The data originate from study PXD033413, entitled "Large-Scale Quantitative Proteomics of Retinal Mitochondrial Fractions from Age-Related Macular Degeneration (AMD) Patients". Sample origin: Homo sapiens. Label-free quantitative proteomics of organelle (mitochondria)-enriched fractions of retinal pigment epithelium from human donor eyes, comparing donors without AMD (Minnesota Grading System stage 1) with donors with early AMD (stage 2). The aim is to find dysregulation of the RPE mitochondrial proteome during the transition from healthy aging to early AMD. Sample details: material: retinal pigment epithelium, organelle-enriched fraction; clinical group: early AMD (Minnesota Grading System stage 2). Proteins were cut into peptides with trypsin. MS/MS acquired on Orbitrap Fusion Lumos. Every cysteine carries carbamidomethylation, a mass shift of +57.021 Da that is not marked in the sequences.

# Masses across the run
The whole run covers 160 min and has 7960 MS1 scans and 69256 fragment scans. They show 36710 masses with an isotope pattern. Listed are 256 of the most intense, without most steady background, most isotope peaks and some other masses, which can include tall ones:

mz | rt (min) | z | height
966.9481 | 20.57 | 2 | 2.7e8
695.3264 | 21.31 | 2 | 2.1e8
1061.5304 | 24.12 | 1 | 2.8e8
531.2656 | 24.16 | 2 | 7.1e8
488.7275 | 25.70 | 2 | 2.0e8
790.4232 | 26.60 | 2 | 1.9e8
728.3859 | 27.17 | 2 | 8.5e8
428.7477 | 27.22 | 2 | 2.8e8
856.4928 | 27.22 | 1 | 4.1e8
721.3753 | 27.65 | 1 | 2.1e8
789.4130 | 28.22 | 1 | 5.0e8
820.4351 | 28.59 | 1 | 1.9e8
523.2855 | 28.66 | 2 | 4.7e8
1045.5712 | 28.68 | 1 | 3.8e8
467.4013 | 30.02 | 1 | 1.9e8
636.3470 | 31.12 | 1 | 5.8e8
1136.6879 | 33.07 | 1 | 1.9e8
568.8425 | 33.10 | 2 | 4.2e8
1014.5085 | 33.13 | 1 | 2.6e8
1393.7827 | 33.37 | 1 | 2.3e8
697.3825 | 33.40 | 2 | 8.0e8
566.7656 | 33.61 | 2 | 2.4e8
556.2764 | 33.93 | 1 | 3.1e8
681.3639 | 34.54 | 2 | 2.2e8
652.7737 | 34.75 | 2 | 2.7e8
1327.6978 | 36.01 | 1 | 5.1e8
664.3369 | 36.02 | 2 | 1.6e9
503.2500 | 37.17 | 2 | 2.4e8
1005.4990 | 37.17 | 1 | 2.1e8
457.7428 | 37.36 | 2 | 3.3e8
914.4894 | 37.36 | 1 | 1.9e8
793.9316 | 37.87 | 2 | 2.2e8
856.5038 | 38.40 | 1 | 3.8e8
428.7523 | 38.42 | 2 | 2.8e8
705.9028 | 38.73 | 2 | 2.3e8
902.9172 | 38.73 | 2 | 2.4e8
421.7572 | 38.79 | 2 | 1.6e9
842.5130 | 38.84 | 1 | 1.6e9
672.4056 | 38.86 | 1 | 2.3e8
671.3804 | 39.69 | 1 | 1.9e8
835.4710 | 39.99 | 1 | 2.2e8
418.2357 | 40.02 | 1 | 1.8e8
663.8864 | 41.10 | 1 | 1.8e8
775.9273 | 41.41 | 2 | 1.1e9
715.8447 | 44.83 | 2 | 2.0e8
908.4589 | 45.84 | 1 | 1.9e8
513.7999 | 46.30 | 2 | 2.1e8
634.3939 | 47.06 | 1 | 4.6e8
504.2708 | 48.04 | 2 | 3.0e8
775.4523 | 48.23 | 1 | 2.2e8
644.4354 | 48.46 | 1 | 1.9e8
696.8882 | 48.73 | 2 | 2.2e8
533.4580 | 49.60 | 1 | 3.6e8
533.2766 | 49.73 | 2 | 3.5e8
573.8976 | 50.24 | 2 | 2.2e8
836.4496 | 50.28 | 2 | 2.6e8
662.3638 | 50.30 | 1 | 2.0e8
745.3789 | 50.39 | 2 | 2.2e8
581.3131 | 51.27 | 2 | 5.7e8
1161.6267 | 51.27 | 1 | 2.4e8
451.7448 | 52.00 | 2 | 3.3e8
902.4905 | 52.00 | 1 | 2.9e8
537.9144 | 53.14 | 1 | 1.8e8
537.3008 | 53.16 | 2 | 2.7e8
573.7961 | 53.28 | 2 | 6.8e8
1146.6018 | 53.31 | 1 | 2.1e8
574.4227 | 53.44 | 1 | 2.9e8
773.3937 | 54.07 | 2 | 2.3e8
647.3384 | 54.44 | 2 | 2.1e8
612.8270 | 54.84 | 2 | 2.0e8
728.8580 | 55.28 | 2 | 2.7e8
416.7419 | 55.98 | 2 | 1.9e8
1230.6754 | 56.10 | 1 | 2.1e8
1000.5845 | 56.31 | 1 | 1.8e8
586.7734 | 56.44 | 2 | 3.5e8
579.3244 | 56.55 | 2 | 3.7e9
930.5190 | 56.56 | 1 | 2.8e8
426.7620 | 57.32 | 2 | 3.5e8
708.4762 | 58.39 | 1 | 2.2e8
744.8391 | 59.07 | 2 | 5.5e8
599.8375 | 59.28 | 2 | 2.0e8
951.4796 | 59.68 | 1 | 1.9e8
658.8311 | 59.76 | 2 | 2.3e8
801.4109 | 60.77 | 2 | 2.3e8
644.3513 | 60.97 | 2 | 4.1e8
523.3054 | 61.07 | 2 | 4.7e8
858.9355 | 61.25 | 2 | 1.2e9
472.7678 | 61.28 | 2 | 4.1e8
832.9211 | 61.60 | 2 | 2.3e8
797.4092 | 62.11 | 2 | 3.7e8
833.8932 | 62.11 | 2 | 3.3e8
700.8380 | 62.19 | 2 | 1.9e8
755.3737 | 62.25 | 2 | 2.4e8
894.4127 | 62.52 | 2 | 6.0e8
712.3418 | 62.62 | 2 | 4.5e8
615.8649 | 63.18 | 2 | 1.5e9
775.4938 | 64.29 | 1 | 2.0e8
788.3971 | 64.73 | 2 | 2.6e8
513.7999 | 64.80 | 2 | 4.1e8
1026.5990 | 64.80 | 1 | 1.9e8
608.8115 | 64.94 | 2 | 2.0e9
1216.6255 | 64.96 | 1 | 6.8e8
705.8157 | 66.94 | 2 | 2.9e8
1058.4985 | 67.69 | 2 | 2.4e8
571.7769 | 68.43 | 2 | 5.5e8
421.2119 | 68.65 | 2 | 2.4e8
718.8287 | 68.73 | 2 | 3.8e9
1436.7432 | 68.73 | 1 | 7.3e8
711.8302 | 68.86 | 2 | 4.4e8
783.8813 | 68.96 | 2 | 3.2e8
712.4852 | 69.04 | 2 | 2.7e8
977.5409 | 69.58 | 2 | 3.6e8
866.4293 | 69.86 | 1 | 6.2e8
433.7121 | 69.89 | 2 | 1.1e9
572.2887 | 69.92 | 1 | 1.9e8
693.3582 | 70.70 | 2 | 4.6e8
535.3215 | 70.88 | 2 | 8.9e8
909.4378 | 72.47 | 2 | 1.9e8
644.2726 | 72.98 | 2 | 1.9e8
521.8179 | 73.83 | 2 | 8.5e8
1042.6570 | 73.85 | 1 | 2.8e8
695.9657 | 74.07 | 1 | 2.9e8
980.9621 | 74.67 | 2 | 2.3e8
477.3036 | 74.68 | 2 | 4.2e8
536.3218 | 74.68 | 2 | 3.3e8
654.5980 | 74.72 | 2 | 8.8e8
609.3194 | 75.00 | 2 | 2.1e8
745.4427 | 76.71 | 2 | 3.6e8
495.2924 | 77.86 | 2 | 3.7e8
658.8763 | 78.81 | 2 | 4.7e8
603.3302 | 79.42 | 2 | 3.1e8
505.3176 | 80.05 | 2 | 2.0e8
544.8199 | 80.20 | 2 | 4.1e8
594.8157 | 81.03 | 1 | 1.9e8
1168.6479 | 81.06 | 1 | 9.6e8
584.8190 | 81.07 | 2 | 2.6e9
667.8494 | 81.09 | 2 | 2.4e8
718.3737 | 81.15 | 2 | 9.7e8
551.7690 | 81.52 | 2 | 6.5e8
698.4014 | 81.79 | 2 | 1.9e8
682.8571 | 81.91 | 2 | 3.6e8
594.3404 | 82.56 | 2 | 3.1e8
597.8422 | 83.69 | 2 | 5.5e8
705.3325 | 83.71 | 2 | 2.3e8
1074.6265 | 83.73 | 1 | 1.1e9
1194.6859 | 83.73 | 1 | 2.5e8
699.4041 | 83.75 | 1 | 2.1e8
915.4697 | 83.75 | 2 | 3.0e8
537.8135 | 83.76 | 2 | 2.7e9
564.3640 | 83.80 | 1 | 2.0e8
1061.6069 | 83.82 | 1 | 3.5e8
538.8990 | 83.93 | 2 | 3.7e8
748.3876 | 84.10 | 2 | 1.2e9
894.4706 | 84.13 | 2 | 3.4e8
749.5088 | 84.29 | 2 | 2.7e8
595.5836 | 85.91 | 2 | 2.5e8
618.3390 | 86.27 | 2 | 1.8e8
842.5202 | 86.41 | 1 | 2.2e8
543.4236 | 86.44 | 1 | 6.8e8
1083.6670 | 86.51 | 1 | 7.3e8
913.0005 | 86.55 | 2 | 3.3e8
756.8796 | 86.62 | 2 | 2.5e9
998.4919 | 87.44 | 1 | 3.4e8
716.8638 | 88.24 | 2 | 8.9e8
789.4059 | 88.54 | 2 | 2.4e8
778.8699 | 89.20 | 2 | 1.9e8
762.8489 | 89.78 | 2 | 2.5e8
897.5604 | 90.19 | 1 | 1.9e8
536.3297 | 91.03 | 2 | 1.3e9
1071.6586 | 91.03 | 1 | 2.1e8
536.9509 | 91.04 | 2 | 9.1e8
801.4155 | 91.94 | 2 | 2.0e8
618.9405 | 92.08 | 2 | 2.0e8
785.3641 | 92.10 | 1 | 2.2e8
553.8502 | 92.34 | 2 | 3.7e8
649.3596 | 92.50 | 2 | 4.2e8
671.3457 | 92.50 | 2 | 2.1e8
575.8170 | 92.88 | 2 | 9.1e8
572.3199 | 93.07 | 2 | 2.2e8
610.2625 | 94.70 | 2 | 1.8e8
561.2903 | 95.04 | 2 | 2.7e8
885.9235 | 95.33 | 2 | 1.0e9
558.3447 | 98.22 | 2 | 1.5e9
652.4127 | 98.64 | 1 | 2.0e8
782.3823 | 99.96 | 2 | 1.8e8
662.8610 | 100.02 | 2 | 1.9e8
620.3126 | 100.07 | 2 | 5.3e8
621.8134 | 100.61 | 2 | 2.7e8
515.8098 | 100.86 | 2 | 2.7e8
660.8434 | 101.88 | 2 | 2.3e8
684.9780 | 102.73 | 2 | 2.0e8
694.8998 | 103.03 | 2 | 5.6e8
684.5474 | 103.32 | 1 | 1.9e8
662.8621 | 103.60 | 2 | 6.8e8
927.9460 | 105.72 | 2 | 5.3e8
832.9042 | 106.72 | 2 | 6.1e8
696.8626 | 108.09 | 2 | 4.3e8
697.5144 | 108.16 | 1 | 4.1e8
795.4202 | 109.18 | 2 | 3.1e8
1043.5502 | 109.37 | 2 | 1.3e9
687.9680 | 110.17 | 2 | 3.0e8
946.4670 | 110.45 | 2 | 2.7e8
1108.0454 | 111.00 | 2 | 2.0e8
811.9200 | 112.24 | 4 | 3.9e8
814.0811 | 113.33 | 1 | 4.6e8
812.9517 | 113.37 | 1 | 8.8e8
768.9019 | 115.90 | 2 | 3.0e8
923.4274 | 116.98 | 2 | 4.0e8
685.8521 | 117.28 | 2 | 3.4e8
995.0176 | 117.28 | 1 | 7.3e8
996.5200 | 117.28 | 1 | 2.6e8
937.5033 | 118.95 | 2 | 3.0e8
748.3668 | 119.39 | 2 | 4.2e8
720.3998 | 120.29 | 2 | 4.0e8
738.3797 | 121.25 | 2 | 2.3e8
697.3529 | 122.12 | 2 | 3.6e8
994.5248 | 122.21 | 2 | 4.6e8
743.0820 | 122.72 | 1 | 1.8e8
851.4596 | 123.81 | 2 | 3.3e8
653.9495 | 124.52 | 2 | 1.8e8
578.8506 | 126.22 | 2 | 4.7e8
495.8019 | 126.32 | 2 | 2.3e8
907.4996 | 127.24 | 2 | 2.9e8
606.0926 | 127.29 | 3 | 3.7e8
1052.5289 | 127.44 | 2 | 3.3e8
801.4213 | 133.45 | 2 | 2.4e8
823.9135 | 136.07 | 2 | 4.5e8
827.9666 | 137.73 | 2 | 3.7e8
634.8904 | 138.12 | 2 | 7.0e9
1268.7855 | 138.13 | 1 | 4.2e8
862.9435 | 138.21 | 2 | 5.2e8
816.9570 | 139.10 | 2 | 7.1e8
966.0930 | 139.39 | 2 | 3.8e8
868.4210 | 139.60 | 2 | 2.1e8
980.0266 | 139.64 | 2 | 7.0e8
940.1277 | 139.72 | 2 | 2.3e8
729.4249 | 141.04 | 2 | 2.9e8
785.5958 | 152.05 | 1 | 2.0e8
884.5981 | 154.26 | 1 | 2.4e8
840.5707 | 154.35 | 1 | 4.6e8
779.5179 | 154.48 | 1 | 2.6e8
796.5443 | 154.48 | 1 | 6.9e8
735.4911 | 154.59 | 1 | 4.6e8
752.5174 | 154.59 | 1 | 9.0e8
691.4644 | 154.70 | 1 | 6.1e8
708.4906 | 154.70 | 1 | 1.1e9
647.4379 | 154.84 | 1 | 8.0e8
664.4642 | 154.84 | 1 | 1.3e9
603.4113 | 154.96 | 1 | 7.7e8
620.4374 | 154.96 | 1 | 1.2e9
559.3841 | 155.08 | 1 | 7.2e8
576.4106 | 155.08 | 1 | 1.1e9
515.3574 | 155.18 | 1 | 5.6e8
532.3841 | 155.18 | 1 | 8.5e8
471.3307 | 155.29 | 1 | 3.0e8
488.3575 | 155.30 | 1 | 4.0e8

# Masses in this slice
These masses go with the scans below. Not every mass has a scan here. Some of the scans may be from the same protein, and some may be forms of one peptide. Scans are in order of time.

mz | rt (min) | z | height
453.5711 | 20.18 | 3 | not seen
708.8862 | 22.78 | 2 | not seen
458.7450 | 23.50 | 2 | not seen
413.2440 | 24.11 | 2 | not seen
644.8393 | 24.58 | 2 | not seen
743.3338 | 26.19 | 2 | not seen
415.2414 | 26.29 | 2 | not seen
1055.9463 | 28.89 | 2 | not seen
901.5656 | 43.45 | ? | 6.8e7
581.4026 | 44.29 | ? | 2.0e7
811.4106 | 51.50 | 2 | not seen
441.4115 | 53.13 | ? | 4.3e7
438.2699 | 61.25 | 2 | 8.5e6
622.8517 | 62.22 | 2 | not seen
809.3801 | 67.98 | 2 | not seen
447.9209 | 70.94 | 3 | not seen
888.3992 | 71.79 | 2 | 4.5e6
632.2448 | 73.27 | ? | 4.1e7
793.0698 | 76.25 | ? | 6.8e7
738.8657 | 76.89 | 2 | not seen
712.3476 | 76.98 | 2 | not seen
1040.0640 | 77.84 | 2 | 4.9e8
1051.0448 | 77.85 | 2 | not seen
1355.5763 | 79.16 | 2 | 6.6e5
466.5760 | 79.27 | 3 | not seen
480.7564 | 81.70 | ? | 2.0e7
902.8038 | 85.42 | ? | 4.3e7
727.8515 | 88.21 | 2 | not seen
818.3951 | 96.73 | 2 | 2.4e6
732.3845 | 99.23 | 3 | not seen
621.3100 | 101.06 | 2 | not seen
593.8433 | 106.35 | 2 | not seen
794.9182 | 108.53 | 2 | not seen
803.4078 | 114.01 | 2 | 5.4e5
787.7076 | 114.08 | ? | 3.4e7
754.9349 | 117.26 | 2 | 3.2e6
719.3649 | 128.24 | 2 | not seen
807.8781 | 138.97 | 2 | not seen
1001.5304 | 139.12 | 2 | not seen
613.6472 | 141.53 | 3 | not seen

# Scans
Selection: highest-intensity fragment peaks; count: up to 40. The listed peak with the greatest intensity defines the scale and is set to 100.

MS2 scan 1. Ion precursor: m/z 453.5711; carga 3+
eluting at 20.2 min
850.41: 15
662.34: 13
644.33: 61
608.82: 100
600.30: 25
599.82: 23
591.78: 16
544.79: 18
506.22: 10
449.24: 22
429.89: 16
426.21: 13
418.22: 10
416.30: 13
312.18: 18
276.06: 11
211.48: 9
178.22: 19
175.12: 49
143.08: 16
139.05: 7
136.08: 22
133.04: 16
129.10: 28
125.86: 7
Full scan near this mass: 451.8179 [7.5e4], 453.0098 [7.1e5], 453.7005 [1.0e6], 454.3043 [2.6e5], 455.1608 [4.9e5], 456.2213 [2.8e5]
What it could be:
1. AAQEREEELKR | almost certain
Peaks accounted for: [(143.08, "b2"), (175.12, "y1"), (416.30, "y3"), (429.89, "y10(3+)"), (544.79, "y8(2+)"), (599.82, "y9-H2O(2+)"), (600.30, "y9-NH3(2+)"), (608.82, "y9(2+)"), (644.33, "y10(2+)")]

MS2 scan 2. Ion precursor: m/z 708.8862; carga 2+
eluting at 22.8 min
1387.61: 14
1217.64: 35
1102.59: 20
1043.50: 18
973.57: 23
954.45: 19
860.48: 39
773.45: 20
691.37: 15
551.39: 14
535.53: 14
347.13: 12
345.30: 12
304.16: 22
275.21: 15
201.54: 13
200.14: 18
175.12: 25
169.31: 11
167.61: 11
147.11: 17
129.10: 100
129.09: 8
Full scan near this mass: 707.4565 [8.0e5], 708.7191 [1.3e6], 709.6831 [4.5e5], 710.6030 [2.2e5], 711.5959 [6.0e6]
What it could be:
1. AKDELSAQAEVKK | almost certain
Peaks accounted for: [(129.10, "y1-H2O"), (147.11, "y1"), (200.14, "b2"), (275.21, "y2"), (773.45, "y7"), (860.48, "y8"), (973.57, "y9"), (1043.50, "b10"), (1217.64, "y11")]

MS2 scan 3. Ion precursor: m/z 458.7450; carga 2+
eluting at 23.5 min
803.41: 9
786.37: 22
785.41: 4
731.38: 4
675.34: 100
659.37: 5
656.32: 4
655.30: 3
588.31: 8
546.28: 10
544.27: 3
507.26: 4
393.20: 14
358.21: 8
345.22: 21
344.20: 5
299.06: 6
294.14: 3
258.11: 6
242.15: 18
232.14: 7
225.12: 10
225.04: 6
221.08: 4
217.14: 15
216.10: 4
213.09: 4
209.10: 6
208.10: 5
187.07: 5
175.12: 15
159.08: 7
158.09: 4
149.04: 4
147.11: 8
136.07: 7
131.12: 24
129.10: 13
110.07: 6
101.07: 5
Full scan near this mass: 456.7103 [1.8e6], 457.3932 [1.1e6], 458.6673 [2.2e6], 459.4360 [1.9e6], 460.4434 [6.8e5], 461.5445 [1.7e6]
What it could be:
1. LQSQDLGR | almost certain
Peaks accounted for: [(101.07, "imm Q"), (158.09, "y1-NH3"), (175.12, "y1"), (216.10, "int QS"), (225.12, "b2-NH3"), (232.14, "y2"), (242.15, "b2"), (345.22, "y3"), (393.20, "y7-H2O(2+)"), (588.31, "y5"), (675.34, "y6"), (786.37, "y7-NH3"), (803.41, "y7")]

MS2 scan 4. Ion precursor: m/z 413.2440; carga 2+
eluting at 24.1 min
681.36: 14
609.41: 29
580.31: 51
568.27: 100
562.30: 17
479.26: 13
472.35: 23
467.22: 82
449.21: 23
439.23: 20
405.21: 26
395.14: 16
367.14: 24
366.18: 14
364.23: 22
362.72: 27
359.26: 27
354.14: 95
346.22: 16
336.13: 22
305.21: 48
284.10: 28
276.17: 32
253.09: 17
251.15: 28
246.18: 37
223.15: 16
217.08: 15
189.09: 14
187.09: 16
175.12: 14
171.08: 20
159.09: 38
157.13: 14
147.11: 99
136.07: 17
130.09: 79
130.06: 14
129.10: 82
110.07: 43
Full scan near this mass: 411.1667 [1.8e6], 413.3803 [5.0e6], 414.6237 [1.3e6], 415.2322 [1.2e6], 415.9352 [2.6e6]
What it could be:
1. TDHIIVK | almost certain
Peaks accounted for: [(110.07, "imm H"), (129.10, "y1-H2O"), (130.09, "y1-NH3"), (147.11, "y1"), (189.09, "a2"), (217.08, "b2"), (223.15, "int HI-CO"), (246.18, "y2"), (251.15, "int HI"), (253.09, "int DH"), (305.21, "y5(2+)"), (336.13, "b3-H2O"), (354.14, "b3"), (359.26, "y3"), (362.72, "y6(2+)"), (364.23, "int HII"), (366.18, "int DHI"), (439.23, "a4"), (449.21, "b4-H2O"), (467.22, "b4"), (472.35, "y4"), (479.26, "int DHII"), (562.30, "b5-H2O"), (580.31, "b5"), (609.41, "y5")]

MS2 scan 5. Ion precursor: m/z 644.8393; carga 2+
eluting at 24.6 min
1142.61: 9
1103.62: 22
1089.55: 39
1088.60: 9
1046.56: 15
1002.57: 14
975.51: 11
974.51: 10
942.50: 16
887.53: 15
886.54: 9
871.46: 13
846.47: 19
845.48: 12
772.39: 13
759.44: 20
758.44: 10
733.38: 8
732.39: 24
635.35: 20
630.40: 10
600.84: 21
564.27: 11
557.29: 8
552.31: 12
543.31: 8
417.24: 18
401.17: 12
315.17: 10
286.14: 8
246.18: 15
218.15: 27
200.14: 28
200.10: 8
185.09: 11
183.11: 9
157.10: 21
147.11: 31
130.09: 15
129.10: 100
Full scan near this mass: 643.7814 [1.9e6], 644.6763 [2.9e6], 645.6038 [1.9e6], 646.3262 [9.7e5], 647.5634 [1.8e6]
Against scan 2, this peptide measures about 128.09 Da lighter. Shared peaks include that scan's b2 and y1. Shifted by that mass: that scan's y8 to 732.39 (y7 here), y9 to 845.48 (y8 here), y11 to 1089.55 (y10 here).
What it could be:
1. AKDELSAQAEVK | almost certain
Peaks accounted for: [(129.10, "y1-H2O"), (130.09, "y1-NH3"), (147.11, "y1"), (183.11, "b2-NH3"), (200.14, "b2"), (246.18, "y2"), (315.17, "b3"), (557.29, "b5"), (732.39, "y7"), (845.48, "y8"), (974.51, "y9"), (975.51, "y9 isotope"), (1089.55, "y10")]
Likely co-fragmented peptide: SPTDKELVAQAK (2+, m/z 643.85): b2 185.09, y2 218.15, b3 286.14, b4 401.17, y4 417.24, y7 758.44, y8 886.54

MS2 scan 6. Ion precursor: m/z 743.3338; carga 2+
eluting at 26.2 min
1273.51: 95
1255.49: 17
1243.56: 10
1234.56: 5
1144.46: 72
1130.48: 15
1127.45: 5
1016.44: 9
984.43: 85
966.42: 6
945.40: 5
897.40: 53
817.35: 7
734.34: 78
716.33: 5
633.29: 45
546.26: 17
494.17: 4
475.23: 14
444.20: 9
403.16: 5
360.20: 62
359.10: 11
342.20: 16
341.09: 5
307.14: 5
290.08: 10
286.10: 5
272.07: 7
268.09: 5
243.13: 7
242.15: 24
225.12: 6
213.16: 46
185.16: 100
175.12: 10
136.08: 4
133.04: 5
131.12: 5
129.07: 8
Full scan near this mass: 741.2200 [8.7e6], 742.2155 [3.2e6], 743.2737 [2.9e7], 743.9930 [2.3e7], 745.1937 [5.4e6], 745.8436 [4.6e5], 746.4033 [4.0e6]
What it could be:
1. VIECSYTSADGQR | almost certain
Peaks accounted for: [(133.04, "imm C(cam)"), (136.08, "imm Y"), (175.12, "y1"), (185.16, "a2"), (213.16, "b2"), (225.12, "int IE-H2O"), (243.13, "int IE"), (272.07, "int EC-H2O"), (290.08, "int EC"), (342.20, "b3"), (360.20, "y3"), (403.16, "int IEC"), (475.23, "y4"), (546.26, "y5"), (633.29, "y6"), (716.33, "y7-H2O"), (734.34, "y7"), (897.40, "y8"), (966.42, "y9-H2O"), (984.43, "y9"), (1127.45, "y10-NH3"), (1144.46, "y10"), (1255.49, "y11-H2O"), (1273.51, "y11")]

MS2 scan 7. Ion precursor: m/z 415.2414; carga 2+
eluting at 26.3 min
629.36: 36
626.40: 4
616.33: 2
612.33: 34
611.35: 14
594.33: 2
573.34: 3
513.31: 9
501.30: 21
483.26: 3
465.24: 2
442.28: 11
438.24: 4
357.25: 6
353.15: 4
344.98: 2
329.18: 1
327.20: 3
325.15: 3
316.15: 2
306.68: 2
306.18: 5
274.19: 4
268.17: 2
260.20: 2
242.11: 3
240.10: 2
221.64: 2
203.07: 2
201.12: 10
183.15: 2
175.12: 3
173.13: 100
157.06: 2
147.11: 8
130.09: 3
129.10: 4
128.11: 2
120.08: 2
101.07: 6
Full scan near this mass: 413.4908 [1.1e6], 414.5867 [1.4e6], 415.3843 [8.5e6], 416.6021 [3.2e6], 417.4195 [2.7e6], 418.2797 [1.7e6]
What it could be:
1. SIQSGPLK | almost certain
Peaks accounted for: [(101.07, "imm Q"), (129.10, "y1-H2O"), (130.09, "y1-NH3"), (147.11, "y1"), (173.13, "a2"), (201.12, "b2"), (242.11, "int SGP"), (260.20, "y2"), (268.17, "int GPL"), (306.18, "y6-H2O(2+)"), (329.18, "b3"), (357.25, "y3"), (501.30, "y5"), (611.35, "y6-H2O"), (612.33, "y6-NH3"), (629.36, "y6")]

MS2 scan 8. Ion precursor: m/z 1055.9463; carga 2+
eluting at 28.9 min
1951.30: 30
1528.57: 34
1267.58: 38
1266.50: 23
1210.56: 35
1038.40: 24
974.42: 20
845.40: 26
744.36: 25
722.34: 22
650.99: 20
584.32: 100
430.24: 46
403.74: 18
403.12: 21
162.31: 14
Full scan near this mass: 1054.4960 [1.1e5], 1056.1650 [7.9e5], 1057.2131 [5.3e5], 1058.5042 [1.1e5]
What it could be:
1. ATVCDCHGHVETCPGPWK | highly likely
Peaks accounted for: [(430.24, "y3"), (584.32, "y5"), (744.36, "y6"), (845.40, "y7"), (974.42, "y8"), (1038.40, "b9"), (1210.56, "y10"), (1266.50, "b11"), (1267.58, "y11")]

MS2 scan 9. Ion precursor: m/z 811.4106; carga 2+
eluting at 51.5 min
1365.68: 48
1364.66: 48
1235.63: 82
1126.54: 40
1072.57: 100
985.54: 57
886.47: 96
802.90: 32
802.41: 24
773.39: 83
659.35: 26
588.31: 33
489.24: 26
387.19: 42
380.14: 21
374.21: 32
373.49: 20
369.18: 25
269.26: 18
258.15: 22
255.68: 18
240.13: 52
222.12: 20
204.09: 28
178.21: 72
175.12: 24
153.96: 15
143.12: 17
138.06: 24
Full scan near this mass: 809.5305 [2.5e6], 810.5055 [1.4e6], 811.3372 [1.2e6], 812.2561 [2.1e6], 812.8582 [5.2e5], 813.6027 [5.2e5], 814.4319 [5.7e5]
What it could be:
1. EKEYSVLNAVDQAR | almost certain
Peaks accounted for: [(175.12, "y1"), (240.13, "b2-H2O"), (258.15, "b2"), (369.18, "b3-H2O"), (374.21, "y3"), (380.14, "int EYS"), (387.19, "b3"), (489.24, "y4"), (588.31, "y5"), (659.35, "y6"), (773.39, "y7"), (802.41, "parent-H2O(2+)"), (802.90, "parent-NH3(2+)"), (886.47, "y8"), (985.54, "y9"), (1072.57, "y10"), (1235.63, "y11"), (1364.66, "y12")]

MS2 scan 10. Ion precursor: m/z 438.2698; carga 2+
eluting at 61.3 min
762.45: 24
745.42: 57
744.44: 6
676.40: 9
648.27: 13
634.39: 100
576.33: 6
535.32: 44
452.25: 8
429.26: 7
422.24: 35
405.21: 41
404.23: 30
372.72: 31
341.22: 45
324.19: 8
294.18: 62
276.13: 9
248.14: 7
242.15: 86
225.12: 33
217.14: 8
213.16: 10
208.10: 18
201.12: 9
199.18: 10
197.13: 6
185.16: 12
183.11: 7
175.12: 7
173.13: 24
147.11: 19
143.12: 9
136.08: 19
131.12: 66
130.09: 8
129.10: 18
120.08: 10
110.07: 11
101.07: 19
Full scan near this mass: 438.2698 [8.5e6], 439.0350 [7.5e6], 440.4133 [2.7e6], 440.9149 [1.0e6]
What it could be:
1. LQVIQFK | highly likely
Peaks accounted for: [(101.07, "imm Q"), (120.08, "imm F"), (129.10, "y1-H2O"), (130.09, "y1-NH3"), (147.11, "y1"), (185.16, "int VI-CO"), (213.16, "int VI"), (225.12, "b2-NH3"), (242.15, "b2"), (248.14, "int QF-CO"), (276.13, "int QF"), (294.18, "y2"), (324.19, "b3-NH3"), (341.22, "b3"), (404.23, "y3-H2O"), (405.21, "y3-NH3"), (422.24, "y3"), (429.26, "parent-H2O(2+)"), (535.32, "y4"), (634.39, "y5"), (745.42, "y6-NH3"), (762.45, "y6")]

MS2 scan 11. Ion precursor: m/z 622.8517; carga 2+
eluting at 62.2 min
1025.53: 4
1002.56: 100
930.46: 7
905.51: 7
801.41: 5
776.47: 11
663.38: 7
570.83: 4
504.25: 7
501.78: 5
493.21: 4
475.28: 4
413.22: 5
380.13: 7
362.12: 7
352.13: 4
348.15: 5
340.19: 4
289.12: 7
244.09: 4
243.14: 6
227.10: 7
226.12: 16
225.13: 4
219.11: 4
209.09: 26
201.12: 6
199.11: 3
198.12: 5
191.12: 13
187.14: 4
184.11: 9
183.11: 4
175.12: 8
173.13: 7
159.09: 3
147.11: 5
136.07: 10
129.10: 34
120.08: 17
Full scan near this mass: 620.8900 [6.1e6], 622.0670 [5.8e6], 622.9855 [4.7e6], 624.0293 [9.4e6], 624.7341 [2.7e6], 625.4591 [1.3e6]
What it could be:
1. NKPEIFEVIR | almost certain
Peaks accounted for: [(120.08, "imm F"), (175.12, "y1"), (199.11, "int PE-CO"), (209.09, "int PE-H2O"), (225.13, "b2-H2O"), (226.12, "b2-NH3"), (227.10, "int PE"), (243.14, "b2"), (340.19, "int PEI"), (501.78, "y8(2+)"), (663.38, "y5"), (776.47, "y6"), (905.51, "y7"), (1002.56, "y8")]

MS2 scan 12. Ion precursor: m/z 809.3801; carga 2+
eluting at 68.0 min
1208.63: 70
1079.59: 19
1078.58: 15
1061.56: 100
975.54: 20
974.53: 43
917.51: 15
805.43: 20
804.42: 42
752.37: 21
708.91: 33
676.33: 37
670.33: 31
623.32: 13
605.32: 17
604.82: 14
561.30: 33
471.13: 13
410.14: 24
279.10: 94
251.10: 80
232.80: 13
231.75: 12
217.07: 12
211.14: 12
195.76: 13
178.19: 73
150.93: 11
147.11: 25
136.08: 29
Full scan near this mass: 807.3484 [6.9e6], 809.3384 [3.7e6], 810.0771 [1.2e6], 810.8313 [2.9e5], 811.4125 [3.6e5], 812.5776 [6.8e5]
What it could be:
1. DYMFSGLKDETVGR | almost certain
Peaks accounted for: [(136.08, "imm Y"), (251.10, "a2"), (279.10, "b2"), (410.14, "b3"), (561.30, "y5"), (604.82, "y11(2+)"), (605.32, "y11(2+) isotope"), (670.33, "y12(2+)"), (676.33, "y6"), (804.42, "y7"), (917.51, "y8"), (974.53, "y9"), (1061.56, "y10"), (1208.63, "y11")]

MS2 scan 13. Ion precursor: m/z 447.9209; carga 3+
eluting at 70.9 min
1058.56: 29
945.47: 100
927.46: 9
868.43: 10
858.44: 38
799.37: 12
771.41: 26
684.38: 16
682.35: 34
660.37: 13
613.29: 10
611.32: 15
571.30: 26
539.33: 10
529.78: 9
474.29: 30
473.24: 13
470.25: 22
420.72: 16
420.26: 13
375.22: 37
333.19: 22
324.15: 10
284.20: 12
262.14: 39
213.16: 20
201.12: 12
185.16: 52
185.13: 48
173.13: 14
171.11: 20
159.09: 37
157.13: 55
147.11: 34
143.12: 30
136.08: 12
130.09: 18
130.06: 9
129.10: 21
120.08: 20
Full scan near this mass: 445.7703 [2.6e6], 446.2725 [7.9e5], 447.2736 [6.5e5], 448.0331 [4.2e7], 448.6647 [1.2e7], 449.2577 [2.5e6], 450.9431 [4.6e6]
What it could be:
1. LAVLSSSLTHWK | almost certain
Peaks accounted for: [(129.10, "y1-H2O"), (130.09, "y1-NH3"), (143.12, "int AV-CO"), (147.11, "y1"), (157.13, "a2"), (159.09, "imm W"), (171.11, "int AV"), (173.13, "int LS-CO"), (185.13, "b2"), (185.16, "int VL-CO"), (201.12, "int LS"), (213.16, "int VL"), (284.20, "b3"), (324.15, "int HW"), (333.19, "y2"), (420.72, "y7-H2O(2+)"), (470.25, "y3"), (473.24, "y8(2+)"), (529.78, "y9(2+)"), (571.30, "y4"), (684.38, "y5"), (771.41, "y6"), (858.44, "y7"), (927.46, "y8-H2O"), (945.47, "y8"), (1058.56, "y9")]

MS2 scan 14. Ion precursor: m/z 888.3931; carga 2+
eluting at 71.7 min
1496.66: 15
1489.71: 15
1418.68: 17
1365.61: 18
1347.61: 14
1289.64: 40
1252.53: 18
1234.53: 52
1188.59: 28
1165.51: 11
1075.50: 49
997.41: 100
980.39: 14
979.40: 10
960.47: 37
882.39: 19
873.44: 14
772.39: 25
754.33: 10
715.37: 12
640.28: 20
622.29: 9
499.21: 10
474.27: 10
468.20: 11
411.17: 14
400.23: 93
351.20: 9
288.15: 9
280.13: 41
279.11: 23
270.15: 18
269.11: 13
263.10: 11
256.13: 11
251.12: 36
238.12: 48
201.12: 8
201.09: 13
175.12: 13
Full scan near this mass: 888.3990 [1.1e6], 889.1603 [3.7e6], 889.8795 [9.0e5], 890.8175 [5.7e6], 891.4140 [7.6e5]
What it could be:
1. HMAQTANQDPASIMFN | almost certain
Peaks accounted for: [(201.12, "int SI"), (238.12, "int PAS-H2O"), (251.12, "int MF-CO"), (256.13, "int PAS"), (263.10, "y2-NH3"), (269.11, "b2"), (279.11, "int MF"), (280.13, "y2"), (411.17, "y3"), (468.20, "b4"), (499.21, "b9(2+)"), (622.29, "b6-H2O"), (640.28, "b6"), (754.33, "b7"), (882.39, "b8"), (979.40, "b9-H2O"), (980.39, "b9-NH3"), (997.41, "b9"), (1165.51, "b11"), (1234.53, "b12-H2O"), (1252.53, "b12"), (1347.61, "b13-H2O"), (1365.61, "b13"), (1496.66, "b14")]
Likely co-fragmented peptide: SSLAETLDSTGSLDPQR (2+, m/z 888.93): y1 175.12, b3 288.15, y3 400.23, y7 772.39, y8 873.44, y9 960.47, y10 1075.50, y11 1188.59, y12 1289.64, y13 1418.68, y14 1489.71

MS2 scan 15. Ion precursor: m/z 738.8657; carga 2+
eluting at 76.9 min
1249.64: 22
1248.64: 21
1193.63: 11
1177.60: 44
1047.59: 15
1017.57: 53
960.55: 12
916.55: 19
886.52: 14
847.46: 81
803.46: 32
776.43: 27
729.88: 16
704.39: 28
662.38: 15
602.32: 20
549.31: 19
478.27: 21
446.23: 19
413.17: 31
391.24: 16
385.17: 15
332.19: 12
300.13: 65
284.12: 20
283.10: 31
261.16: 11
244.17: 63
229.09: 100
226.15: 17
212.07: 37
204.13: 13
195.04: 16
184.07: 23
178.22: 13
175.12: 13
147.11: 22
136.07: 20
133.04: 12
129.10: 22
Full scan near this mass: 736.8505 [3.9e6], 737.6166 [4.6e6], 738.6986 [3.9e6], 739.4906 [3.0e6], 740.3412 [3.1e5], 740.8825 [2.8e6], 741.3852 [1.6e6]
What it could be:
1. NNACGIANLASFPK | almost certain
Peaks accounted for: [(129.10, "y1-H2O"), (133.04, "imm C(cam)"), (147.11, "y1"), (212.07, "b2-NH3"), (226.15, "y2-H2O"), (229.09, "b2"), (244.17, "y2"), (283.10, "b3-NH3"), (300.13, "b3"), (391.24, "y3"), (478.27, "y4"), (549.31, "y5"), (662.38, "y6"), (776.43, "y7"), (847.46, "y8"), (960.55, "y9"), (1017.57, "y10"), (1177.60, "y11"), (1248.64, "y12"), (1249.64, "y12 isotope")]

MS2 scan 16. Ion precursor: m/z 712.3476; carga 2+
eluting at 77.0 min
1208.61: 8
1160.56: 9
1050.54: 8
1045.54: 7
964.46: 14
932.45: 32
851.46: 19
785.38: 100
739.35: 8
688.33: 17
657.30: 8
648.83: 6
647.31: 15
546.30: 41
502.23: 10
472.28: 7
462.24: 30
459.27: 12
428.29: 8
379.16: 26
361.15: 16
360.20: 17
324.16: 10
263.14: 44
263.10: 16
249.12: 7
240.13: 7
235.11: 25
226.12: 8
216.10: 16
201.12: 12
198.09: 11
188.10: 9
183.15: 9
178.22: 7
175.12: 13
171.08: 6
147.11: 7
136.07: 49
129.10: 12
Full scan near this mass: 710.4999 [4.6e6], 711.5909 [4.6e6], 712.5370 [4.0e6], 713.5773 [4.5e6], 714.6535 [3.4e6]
What it could be:
1. NTYIFPPEPSMK | almost certain
Peaks accounted for: [(129.10, "y1-H2O"), (136.07, "imm Y"), (147.11, "y1"), (188.10, "a2"), (198.09, "b2-H2O"), (216.10, "b2"), (324.16, "int PPE"), (361.15, "b3-H2O"), (379.16, "b3"), (462.24, "y4"), (688.33, "y6"), (785.38, "y7"), (932.45, "y8"), (1045.54, "y9"), (1208.61, "y10")]

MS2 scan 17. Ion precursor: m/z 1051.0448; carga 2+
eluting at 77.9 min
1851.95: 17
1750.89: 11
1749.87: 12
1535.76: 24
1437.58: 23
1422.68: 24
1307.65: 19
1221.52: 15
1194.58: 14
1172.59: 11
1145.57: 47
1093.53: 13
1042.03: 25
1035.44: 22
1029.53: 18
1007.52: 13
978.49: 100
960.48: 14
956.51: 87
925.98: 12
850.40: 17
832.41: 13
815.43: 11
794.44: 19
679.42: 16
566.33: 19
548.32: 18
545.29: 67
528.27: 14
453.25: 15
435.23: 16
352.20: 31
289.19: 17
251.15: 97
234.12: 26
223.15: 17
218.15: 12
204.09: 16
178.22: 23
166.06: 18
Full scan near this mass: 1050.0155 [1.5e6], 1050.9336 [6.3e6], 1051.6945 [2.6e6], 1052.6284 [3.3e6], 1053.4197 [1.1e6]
What it could be:
1. LHTTLLDITDPQSVQQAAK and a sodium ion in place of a proton (+21.982 Da), position not fixed by the fragments | highly likely
Peaks accounted for: [(218.15, "y2"), (223.15, "a2"), (251.15, "b2"), (289.19, "y3"), (352.20, "b3"), (435.23, "b4-H2O"), (453.25, "b4"), (528.27, "y5-NH3"), (548.32, "b5-H2O"), (566.33, "b5"), (679.42, "b6"), (794.44, "b7"), (925.98, "y17(2+)"), (956.51, "y9"), (1042.03, "parent-H2O(2+)"), (1093.53, "y10"), (1145.57, "b10"), (1194.58, "y11"), (1307.65, "y12"), (1422.68, "y13"), (1535.76, "y14")]

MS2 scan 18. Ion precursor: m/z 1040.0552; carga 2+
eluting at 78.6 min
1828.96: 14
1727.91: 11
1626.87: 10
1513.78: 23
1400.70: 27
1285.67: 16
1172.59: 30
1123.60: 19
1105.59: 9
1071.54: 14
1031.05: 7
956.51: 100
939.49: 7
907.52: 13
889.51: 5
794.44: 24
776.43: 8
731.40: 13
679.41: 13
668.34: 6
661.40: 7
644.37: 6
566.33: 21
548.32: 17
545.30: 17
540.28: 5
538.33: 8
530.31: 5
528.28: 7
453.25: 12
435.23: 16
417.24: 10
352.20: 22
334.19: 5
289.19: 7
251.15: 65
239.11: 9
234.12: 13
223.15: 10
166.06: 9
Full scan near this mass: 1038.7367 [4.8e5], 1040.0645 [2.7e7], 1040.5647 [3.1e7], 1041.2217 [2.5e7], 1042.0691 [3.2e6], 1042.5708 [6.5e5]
Relative to scan 17, the neutral mass is about 21.98 Da lighter. The peaks in common include that scan's b2, b3, b4, b5, b6, b7, y3 and y9. Moved by the same mass: scan 17's b10 to 1123.60, y10 to 1071.54, y11 to 1172.59, y12 to 1285.67, y13 to 1400.70.
What it could be:
1. LHTTLLDITDPQSVQQAAK | almost certain
Peaks accounted for: [(223.15, "a2"), (239.11, "int HT"), (251.15, "b2"), (289.19, "y3"), (334.19, "b3-H2O"), (352.20, "b3"), (417.24, "y4"), (435.23, "b4-H2O"), (453.25, "b4"), (528.28, "y5-NH3"), (538.33, "a5"), (540.28, "int PQSVQ"), (545.30, "y5"), (548.32, "b5-H2O"), (566.33, "b5"), (644.37, "y6"), (661.40, "b6-H2O"), (668.34, "int PQSVQQ"), (679.41, "b6"), (731.40, "y7"), (776.43, "b7-H2O"), (794.44, "b7"), (889.51, "b8-H2O"), (907.52, "b8"), (939.49, "y9-NH3"), (956.51, "y9"), (1031.05, "parent-H2O(2+)"), (1071.54, "y10"), (1105.59, "b10-H2O"), (1123.60, "b10"), (1172.59, "y11"), (1285.67, "y12"), (1400.70, "y13"), (1513.78, "y14"), (1626.87, "y15"), (1727.91, "y16"), (1828.96, "y17")]

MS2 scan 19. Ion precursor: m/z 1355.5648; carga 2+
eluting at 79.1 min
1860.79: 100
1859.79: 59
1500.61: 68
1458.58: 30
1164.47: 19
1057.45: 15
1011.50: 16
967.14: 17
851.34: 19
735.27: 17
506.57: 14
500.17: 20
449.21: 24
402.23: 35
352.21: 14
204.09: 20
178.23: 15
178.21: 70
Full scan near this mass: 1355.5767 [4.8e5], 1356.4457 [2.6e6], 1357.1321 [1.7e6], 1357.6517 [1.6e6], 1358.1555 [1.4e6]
What it could be:
1. GIDSEDAYPYVGQEESCMYNPTGK | about even
Peaks accounted for: [(402.23, "y4"), (851.34, "b8"), (1057.45, "y9"), (1500.61, "y13"), (1859.79, "y16"), (1860.79, "y16 isotope")]

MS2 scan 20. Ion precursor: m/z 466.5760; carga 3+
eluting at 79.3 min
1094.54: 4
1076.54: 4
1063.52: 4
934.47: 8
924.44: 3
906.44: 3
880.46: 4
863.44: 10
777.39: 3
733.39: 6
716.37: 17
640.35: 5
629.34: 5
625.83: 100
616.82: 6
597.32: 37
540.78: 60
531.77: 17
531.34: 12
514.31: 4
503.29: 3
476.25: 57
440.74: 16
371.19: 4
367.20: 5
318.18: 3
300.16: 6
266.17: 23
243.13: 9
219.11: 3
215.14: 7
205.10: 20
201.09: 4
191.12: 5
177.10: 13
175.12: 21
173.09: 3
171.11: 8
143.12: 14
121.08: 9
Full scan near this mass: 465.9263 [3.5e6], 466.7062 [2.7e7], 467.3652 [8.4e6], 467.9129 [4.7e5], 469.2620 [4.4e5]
What it could be:
1. FGLEAFSDSLRR | almost certain
Peaks accounted for: [(143.12, "int GL-CO"), (171.11, "int GL"), (173.09, "int EA-CO"), (175.12, "y1"), (177.10, "a2"), (191.12, "int AF-CO"), (201.09, "int EA"), (205.10, "b2"), (215.14, "int LE-CO"), (219.11, "int AF"), (243.13, "int LE"), (266.17, "y4(2+)"), (300.16, "int GLE"), (318.18, "b3"), (367.20, "y6(2+)"), (371.19, "int GLEA"), (440.74, "y7(2+)"), (476.25, "y8(2+)"), (514.31, "y4-NH3"), (531.34, "y4"), (531.77, "y9-H2O(2+)"), (540.78, "y9(2+)"), (597.32, "y10(2+)"), (616.82, "y11-H2O(2+)"), (625.83, "y11(2+)"), (629.34, "y5-NH3"), (716.37, "y6-NH3"), (733.39, "y6"), (863.44, "y7-NH3"), (880.46, "y7"), (934.47, "y8-NH3"), (1063.52, "y9-NH3")]

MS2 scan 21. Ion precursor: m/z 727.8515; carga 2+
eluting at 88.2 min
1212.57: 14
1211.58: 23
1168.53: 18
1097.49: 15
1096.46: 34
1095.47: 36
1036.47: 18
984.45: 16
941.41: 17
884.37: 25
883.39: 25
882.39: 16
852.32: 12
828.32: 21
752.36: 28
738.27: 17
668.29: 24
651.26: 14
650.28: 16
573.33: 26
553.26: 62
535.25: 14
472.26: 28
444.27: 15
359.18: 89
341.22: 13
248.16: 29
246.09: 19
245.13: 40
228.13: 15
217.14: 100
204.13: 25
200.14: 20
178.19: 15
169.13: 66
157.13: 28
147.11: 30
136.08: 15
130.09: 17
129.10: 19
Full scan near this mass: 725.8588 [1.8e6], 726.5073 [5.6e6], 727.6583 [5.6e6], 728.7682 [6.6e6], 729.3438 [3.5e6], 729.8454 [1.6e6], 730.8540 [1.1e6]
What it could be:
1. IMNLICDPDLTK with a sodium ion in place of a proton (+21.982 Da); the site is not settled | highly likely
Peaks accounted for: [(129.10, "y1-H2O"), (130.09, "y1-NH3"), (147.11, "y1"), (217.14, "a2"), (245.13, "b2"), (248.16, "y2"), (341.22, "int NLI"), (359.18, "b3"), (444.27, "a4"), (472.26, "b4"), (573.33, "y5"), (882.39, "b7")]

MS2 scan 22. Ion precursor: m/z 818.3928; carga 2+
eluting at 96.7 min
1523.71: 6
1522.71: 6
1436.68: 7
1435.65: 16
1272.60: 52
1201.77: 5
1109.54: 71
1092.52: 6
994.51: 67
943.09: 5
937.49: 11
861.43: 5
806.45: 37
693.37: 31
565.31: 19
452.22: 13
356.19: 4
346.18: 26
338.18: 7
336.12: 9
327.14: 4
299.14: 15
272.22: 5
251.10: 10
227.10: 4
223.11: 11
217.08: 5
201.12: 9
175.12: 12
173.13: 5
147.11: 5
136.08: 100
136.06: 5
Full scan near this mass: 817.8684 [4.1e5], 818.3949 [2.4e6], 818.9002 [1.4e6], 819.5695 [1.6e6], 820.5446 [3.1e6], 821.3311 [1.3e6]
What it could be:
1. LSYYDGMIQLNYR | almost certain
Peaks accounted for: [(136.08, "imm Y"), (173.13, "a2"), (175.12, "y1"), (201.12, "b2"), (223.11, "int SY-CO"), (251.10, "int SY"), (299.14, "int YY-CO"), (327.14, "int YY"), (336.12, "int YDG"), (338.18, "y2"), (346.18, "b3-H2O"), (356.19, "int QLN"), (452.22, "y3"), (565.31, "y4"), (693.37, "y5"), (806.45, "y6"), (937.49, "y7"), (994.51, "y8"), (1092.52, "y9-NH3"), (1109.54, "y9"), (1272.60, "y10"), (1522.71, "y12"), (1523.71, "y12 isotope")]

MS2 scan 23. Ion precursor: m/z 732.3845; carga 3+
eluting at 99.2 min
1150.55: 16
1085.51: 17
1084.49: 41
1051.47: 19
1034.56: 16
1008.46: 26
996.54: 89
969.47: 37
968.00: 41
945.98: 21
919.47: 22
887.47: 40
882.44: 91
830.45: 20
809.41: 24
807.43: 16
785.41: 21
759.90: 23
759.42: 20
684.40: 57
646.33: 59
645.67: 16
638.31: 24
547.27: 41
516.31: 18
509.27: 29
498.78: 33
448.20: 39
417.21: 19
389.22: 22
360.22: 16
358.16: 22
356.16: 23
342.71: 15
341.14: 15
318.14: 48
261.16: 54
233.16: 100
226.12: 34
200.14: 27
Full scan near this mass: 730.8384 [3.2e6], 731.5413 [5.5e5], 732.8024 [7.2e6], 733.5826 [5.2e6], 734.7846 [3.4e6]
What it could be: unidentified

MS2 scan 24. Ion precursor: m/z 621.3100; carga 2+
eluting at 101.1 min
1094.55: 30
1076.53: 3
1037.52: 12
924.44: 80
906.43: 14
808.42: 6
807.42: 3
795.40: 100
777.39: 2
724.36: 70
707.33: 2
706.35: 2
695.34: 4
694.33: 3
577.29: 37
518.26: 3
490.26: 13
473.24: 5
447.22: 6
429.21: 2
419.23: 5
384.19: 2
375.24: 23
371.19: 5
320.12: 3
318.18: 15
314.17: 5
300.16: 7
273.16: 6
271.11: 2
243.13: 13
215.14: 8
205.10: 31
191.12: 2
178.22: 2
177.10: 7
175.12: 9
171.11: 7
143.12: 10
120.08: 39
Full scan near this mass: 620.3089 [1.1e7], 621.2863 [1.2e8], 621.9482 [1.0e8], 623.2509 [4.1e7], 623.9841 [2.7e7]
Compared with scan 20, the neutral mass is about 156.10 Da lighter. Recurring here: scan 20's b2, b3 and y1. Shifted by that mass: scan 20's y4 to 375.24 (y3 here), y6 to 577.29 (y5 here), y7 to 724.36 (y6 here).
What it could be:
1. FGLEAFSDSLR | almost certain
Peaks accounted for: [(120.08, "imm F"), (143.12, "int GL-CO"), (171.11, "int GL"), (175.12, "y1"), (177.10, "a2"), (205.10, "b2"), (215.14, "int LE-CO"), (243.13, "int LE"), (300.16, "int GLE"), (314.17, "int LEA"), (318.18, "b3"), (371.19, "int GLEA"), (375.24, "y3"), (419.23, "a4"), (429.21, "b4-H2O"), (447.22, "b4"), (473.24, "y4-NH3"), (490.26, "y4"), (518.26, "b5"), (577.29, "y5"), (706.35, "y6-H2O"), (707.33, "y6-NH3"), (724.36, "y6"), (777.39, "y7-H2O"), (795.40, "y7"), (906.43, "y8-H2O"), (924.44, "y8"), (1037.52, "y9"), (1076.53, "y10-H2O"), (1094.55, "y10")]

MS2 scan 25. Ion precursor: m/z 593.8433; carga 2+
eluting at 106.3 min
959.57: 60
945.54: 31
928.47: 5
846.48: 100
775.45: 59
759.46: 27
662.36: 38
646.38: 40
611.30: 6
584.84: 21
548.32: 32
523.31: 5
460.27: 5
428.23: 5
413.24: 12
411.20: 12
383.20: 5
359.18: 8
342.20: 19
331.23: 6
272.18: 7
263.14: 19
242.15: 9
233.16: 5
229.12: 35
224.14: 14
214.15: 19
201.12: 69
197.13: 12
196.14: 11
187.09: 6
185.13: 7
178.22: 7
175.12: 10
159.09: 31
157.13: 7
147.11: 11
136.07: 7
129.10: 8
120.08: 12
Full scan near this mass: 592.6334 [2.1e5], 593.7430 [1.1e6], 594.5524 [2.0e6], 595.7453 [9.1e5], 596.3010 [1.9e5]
What it could be:
1. QLWLSVEALK | almost certain
Peaks accounted for: [(129.10, "y1-H2O"), (147.11, "y1"), (159.09, "imm W"), (214.15, "a2"), (224.14, "b2-H2O"), (242.15, "b2"), (331.23, "y3"), (411.20, "b3-NH3"), (413.24, "int VEAL"), (428.23, "b3"), (460.27, "y4"), (523.31, "b4-H2O"), (584.84, "parent-H2O(2+)"), (646.38, "y6"), (759.46, "y7"), (945.54, "y8")]

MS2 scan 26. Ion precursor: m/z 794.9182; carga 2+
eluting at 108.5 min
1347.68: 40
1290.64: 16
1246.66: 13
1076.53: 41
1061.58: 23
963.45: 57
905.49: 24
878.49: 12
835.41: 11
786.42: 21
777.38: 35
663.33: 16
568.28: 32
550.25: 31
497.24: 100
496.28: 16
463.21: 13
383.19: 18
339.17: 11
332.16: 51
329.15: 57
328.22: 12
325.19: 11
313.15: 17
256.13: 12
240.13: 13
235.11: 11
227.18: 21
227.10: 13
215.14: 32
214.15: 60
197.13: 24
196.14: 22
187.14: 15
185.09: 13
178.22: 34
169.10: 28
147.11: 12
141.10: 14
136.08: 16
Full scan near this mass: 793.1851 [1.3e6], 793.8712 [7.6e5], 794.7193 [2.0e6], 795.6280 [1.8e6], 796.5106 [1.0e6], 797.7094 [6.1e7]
What it could be:
1. QITGLLWNLSSNDK | almost certain
Peaks accounted for: [(147.11, "y1"), (214.15, "a2"), (325.19, "b3-H2O"), (383.19, "b4-NH3"), (463.21, "y4"), (496.28, "b5-NH3"), (550.25, "y5"), (663.33, "y6"), (777.38, "y7"), (786.42, "parent-NH3(2+)"), (963.45, "y8"), (1076.53, "y9"), (1246.66, "y11"), (1347.68, "y12")]

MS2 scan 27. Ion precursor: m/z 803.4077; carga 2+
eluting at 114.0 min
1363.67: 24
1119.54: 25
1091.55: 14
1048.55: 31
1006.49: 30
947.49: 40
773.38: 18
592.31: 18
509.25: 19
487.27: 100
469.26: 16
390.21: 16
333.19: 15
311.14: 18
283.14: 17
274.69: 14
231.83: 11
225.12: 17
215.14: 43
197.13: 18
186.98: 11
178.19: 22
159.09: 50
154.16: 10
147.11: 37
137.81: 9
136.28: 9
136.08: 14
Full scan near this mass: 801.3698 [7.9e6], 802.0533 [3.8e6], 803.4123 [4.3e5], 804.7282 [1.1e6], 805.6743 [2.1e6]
What it could be:
1. ELDSITPEVLPGWK and a sodium ion in place of a proton (+21.982 Da), position not fixed by the fragments | highly likely
Peaks accounted for: [(147.11, "y1"), (159.09, "imm W"), (215.14, "a2"), (225.12, "b2-H2O"), (333.19, "y2"), (390.21, "y3"), (487.27, "y4"), (947.49, "y8"), (1006.49, "b9"), (1048.55, "y9"), (1119.54, "b10"), (1363.67, "y12")]

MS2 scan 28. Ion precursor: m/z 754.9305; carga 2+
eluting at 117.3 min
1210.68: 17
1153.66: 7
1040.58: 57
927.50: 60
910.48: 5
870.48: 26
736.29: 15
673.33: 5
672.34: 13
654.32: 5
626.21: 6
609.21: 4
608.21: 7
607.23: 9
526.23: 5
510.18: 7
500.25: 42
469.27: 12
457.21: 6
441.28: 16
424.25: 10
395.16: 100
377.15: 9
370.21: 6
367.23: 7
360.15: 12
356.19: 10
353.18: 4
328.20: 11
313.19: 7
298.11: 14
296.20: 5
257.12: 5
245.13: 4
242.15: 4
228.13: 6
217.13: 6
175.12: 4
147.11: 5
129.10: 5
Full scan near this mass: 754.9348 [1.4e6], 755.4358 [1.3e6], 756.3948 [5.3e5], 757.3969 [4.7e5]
What it could be:
1. AGVAGIIGPTPWLTR | almost certain
Peaks accounted for: [(175.12, "y1"), (228.13, "b3"), (242.15, "int AGI"), (328.20, "a5"), (353.18, "int GPTP"), (356.19, "b5"), (441.28, "a6"), (469.27, "b6"), (870.48, "y7"), (910.48, "y8-NH3"), (927.50, "y8"), (1040.58, "y9"), (1153.66, "y10"), (1210.68, "y11")]

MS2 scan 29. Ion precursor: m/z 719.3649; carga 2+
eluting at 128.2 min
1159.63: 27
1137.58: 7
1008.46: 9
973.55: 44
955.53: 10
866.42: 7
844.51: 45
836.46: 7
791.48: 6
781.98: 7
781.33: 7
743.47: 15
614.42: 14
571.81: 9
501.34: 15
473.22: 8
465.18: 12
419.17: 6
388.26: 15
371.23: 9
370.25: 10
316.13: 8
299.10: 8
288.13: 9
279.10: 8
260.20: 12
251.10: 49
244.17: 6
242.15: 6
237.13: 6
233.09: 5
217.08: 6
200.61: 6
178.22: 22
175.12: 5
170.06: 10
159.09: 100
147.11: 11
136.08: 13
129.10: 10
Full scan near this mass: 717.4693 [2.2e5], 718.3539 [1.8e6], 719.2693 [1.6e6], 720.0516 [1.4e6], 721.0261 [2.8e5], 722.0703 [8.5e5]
What it could be:
1. DYWETELLQLK | almost certain
Peaks accounted for: [(129.10, "y1-H2O"), (136.08, "imm Y"), (147.11, "y1"), (159.09, "imm W"), (242.15, "int LQ"), (251.10, "a2"), (260.20, "y2"), (279.10, "b2"), (288.13, "int WE-CO"), (316.13, "int WE"), (370.25, "y3-H2O"), (371.23, "y3-NH3"), (388.26, "y3"), (465.18, "b3"), (473.22, "int ETEL"), (501.34, "y4"), (571.81, "y9-NH3(2+)"), (614.42, "y5"), (743.47, "y6"), (844.51, "y7"), (955.53, "y8-H2O"), (973.55, "y8"), (1159.63, "y9")]

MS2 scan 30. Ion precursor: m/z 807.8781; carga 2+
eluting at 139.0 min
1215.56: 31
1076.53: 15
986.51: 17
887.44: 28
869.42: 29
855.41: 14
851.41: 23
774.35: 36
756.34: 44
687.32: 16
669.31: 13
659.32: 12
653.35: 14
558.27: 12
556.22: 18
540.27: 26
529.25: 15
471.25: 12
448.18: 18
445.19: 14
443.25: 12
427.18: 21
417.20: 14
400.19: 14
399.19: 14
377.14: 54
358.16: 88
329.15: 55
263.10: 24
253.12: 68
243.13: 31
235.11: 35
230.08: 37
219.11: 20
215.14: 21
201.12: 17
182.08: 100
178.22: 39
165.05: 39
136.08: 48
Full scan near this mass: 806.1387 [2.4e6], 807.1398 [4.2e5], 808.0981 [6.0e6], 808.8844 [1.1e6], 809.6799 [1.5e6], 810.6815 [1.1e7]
What it could be:
1. LEDLSESIVNDFAY | almost certain
Peaks accounted for: [(136.08, "imm Y"), (182.08, "y1"), (201.12, "int LS"), (215.14, "a2"), (219.11, "int FA"), (230.08, "int ND"), (235.11, "y2-H2O"), (243.13, "b2"), (253.12, "y2"), (263.10, "int DF"), (329.15, "int VND"), (358.16, "b3"), (377.14, "int NDF"), (400.19, "y3"), (417.20, "int LSES"), (443.25, "a4"), (445.19, "int EDLS"), (448.18, "int NDFA"), (471.25, "b4"), (540.27, "b5-H2O"), (669.31, "b6-H2O"), (687.32, "b6"), (756.34, "b7-H2O"), (774.35, "b7"), (869.42, "b8-H2O"), (887.44, "b8"), (986.51, "b9"), (1215.56, "b11")]

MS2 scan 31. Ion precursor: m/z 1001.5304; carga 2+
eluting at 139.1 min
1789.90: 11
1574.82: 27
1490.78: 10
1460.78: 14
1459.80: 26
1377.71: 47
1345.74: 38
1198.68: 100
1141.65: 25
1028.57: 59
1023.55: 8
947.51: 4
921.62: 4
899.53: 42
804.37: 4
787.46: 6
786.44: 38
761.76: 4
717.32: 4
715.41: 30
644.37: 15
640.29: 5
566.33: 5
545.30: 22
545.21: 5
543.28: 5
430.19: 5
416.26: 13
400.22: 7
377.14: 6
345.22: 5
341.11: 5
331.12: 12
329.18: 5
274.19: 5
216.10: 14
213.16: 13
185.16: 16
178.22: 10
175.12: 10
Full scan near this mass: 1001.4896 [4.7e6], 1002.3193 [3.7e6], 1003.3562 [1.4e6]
What it could be:
1. LVSQDNFGLELAAVEAAVR | almost certain
Peaks accounted for: [(175.12, "y1"), (185.16, "a2"), (213.16, "b2"), (216.10, "int SQ"), (274.19, "y2"), (331.12, "int SQD"), (345.22, "y3"), (377.14, "int DNF"), (416.26, "y4"), (543.28, "b5"), (545.30, "y5"), (640.29, "b6-NH3"), (644.37, "y6"), (715.41, "y7"), (786.44, "y8"), (899.53, "y9"), (1028.57, "y10"), (1141.65, "y11"), (1198.68, "y12"), (1345.74, "y13"), (1459.80, "y14"), (1574.82, "y15"), (1789.90, "y17")]

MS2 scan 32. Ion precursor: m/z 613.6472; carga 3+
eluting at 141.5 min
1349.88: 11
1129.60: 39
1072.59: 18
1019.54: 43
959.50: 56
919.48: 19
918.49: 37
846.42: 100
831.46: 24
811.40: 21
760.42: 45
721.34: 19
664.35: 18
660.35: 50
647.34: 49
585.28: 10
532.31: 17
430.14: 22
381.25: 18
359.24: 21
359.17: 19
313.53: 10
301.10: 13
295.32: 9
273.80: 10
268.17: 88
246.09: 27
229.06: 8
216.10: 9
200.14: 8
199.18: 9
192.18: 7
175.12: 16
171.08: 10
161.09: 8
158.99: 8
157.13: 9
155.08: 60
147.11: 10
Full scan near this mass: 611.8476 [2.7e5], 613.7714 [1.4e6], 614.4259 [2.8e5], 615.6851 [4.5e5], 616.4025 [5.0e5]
What it could be:
1. MNLFQSVTSALDNSLAK | almost certain
Peaks accounted for: [(147.11, "y1"), (200.14, "y2-H2O"), (229.06, "b2-NH3"), (246.09, "b2"), (359.17, "b3"), (532.31, "y5"), (647.34, "y6"), (721.34, "b6"), (760.42, "y7"), (831.46, "y8"), (918.49, "y9"), (1019.54, "y10")]

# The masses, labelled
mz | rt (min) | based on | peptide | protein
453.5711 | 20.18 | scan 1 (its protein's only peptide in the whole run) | AAQEREEELKR | PALM2AKAP2 (rests on one peptide)
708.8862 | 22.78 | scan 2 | AKDELSAQAEVKK | SPTBN2
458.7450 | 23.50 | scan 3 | LQSQDLGR | SPTBN2
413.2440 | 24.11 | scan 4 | TDHIIVK | MFAP3L
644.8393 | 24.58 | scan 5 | AKDELSAQAEVK | SPTBN2
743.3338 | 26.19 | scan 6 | VIECSYTSADGQR | DHCR7
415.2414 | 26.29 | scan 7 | SIQSGPLK | IMMT
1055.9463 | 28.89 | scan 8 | ATVCDCHGHVETCPGPWK | CDH3
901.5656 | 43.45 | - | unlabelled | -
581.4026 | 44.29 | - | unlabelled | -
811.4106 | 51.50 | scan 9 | EKEYSVLNAVDQAR | UTRN
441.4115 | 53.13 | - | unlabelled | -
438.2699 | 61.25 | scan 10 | LQVIQFK | ACADS
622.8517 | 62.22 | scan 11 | NKPEIFEVIR | UNC13B
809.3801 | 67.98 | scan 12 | DYMFSGLKDETVGR | RP2
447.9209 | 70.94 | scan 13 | LAVLSSSLTHWK | LAMTOR1
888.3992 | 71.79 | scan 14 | HMAQTANQDPASIMFN | CLCN3
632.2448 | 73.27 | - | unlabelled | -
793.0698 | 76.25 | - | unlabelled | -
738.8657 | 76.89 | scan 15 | NNACGIANLASFPK | CTSK
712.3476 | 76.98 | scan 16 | NTYIFPPEPSMK | MMUT
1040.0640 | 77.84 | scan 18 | LHTTLLDITDPQSVQQAAK | RDH5
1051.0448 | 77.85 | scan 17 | LHTTLLDITDPQSVQQAAK with a sodium ion in place of a proton (+21.982 Da) (unlocalised) | RDH5
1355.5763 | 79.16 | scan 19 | GIDSEDAYPYVGQEESCMYNPTGK (uncertain) | CTSK, if the peptide is right
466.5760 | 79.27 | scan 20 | FGLEAFSDSLRR | RDH5
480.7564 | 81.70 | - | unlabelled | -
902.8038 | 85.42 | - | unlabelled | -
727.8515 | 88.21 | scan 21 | IMNLICDPDLTK + a sodium ion in place of a proton (+21.982 Da) (site open) | RDH5
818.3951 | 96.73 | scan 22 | LSYYDGMIQLNYR | IGF2R
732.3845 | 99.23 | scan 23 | unlabelled | -
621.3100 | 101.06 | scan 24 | FGLEAFSDSLR | RDH5
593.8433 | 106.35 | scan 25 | QLWLSVEALK | IMMT
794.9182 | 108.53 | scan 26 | QITGLLWNLSSNDK | a variant or close relative of PKP2
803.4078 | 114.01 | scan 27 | ELDSITPEVLPGWK and a sodium ion in place of a proton (+21.982 Da), position not fixed by the fragments | IMMT
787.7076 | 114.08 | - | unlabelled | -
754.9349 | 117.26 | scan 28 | AGVAGIIGPTPWLTR | RDH5
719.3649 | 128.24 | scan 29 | DYWETELLQLK | CALCOCO2
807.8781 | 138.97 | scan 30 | LEDLSESIVNDFAY | TMED10
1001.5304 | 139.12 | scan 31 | LVSQDNFGLELAAVEAAVR | SPTBN2
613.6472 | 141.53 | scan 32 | MNLFQSVTSALDNSLAK | BCKDHB

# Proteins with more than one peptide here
- Scans 2, 3, 5 and 31: 4 peptides of Spectrin beta chain, non-erythrocytic 2 (SPTBN2, O15020). These scans cover residues 447-465, 554-561 and 1617-1629 of its 2390 residues.
- Scans 7, 25 and 27: 3 peptides of MICOS complex subunit MIC60 (IMMT, Q16891). These scans cover residues 103-110, 372-385 and 568-577 of its 758 residues.
- Scans 17, 18, 20, 21, 24 and 28: 5 peptides of Retinol dehydrogenase 5 (RDH5, Q92781). These scans cover residues 76-94, 112-126, 180-191 and 252-263 of its 318 residues.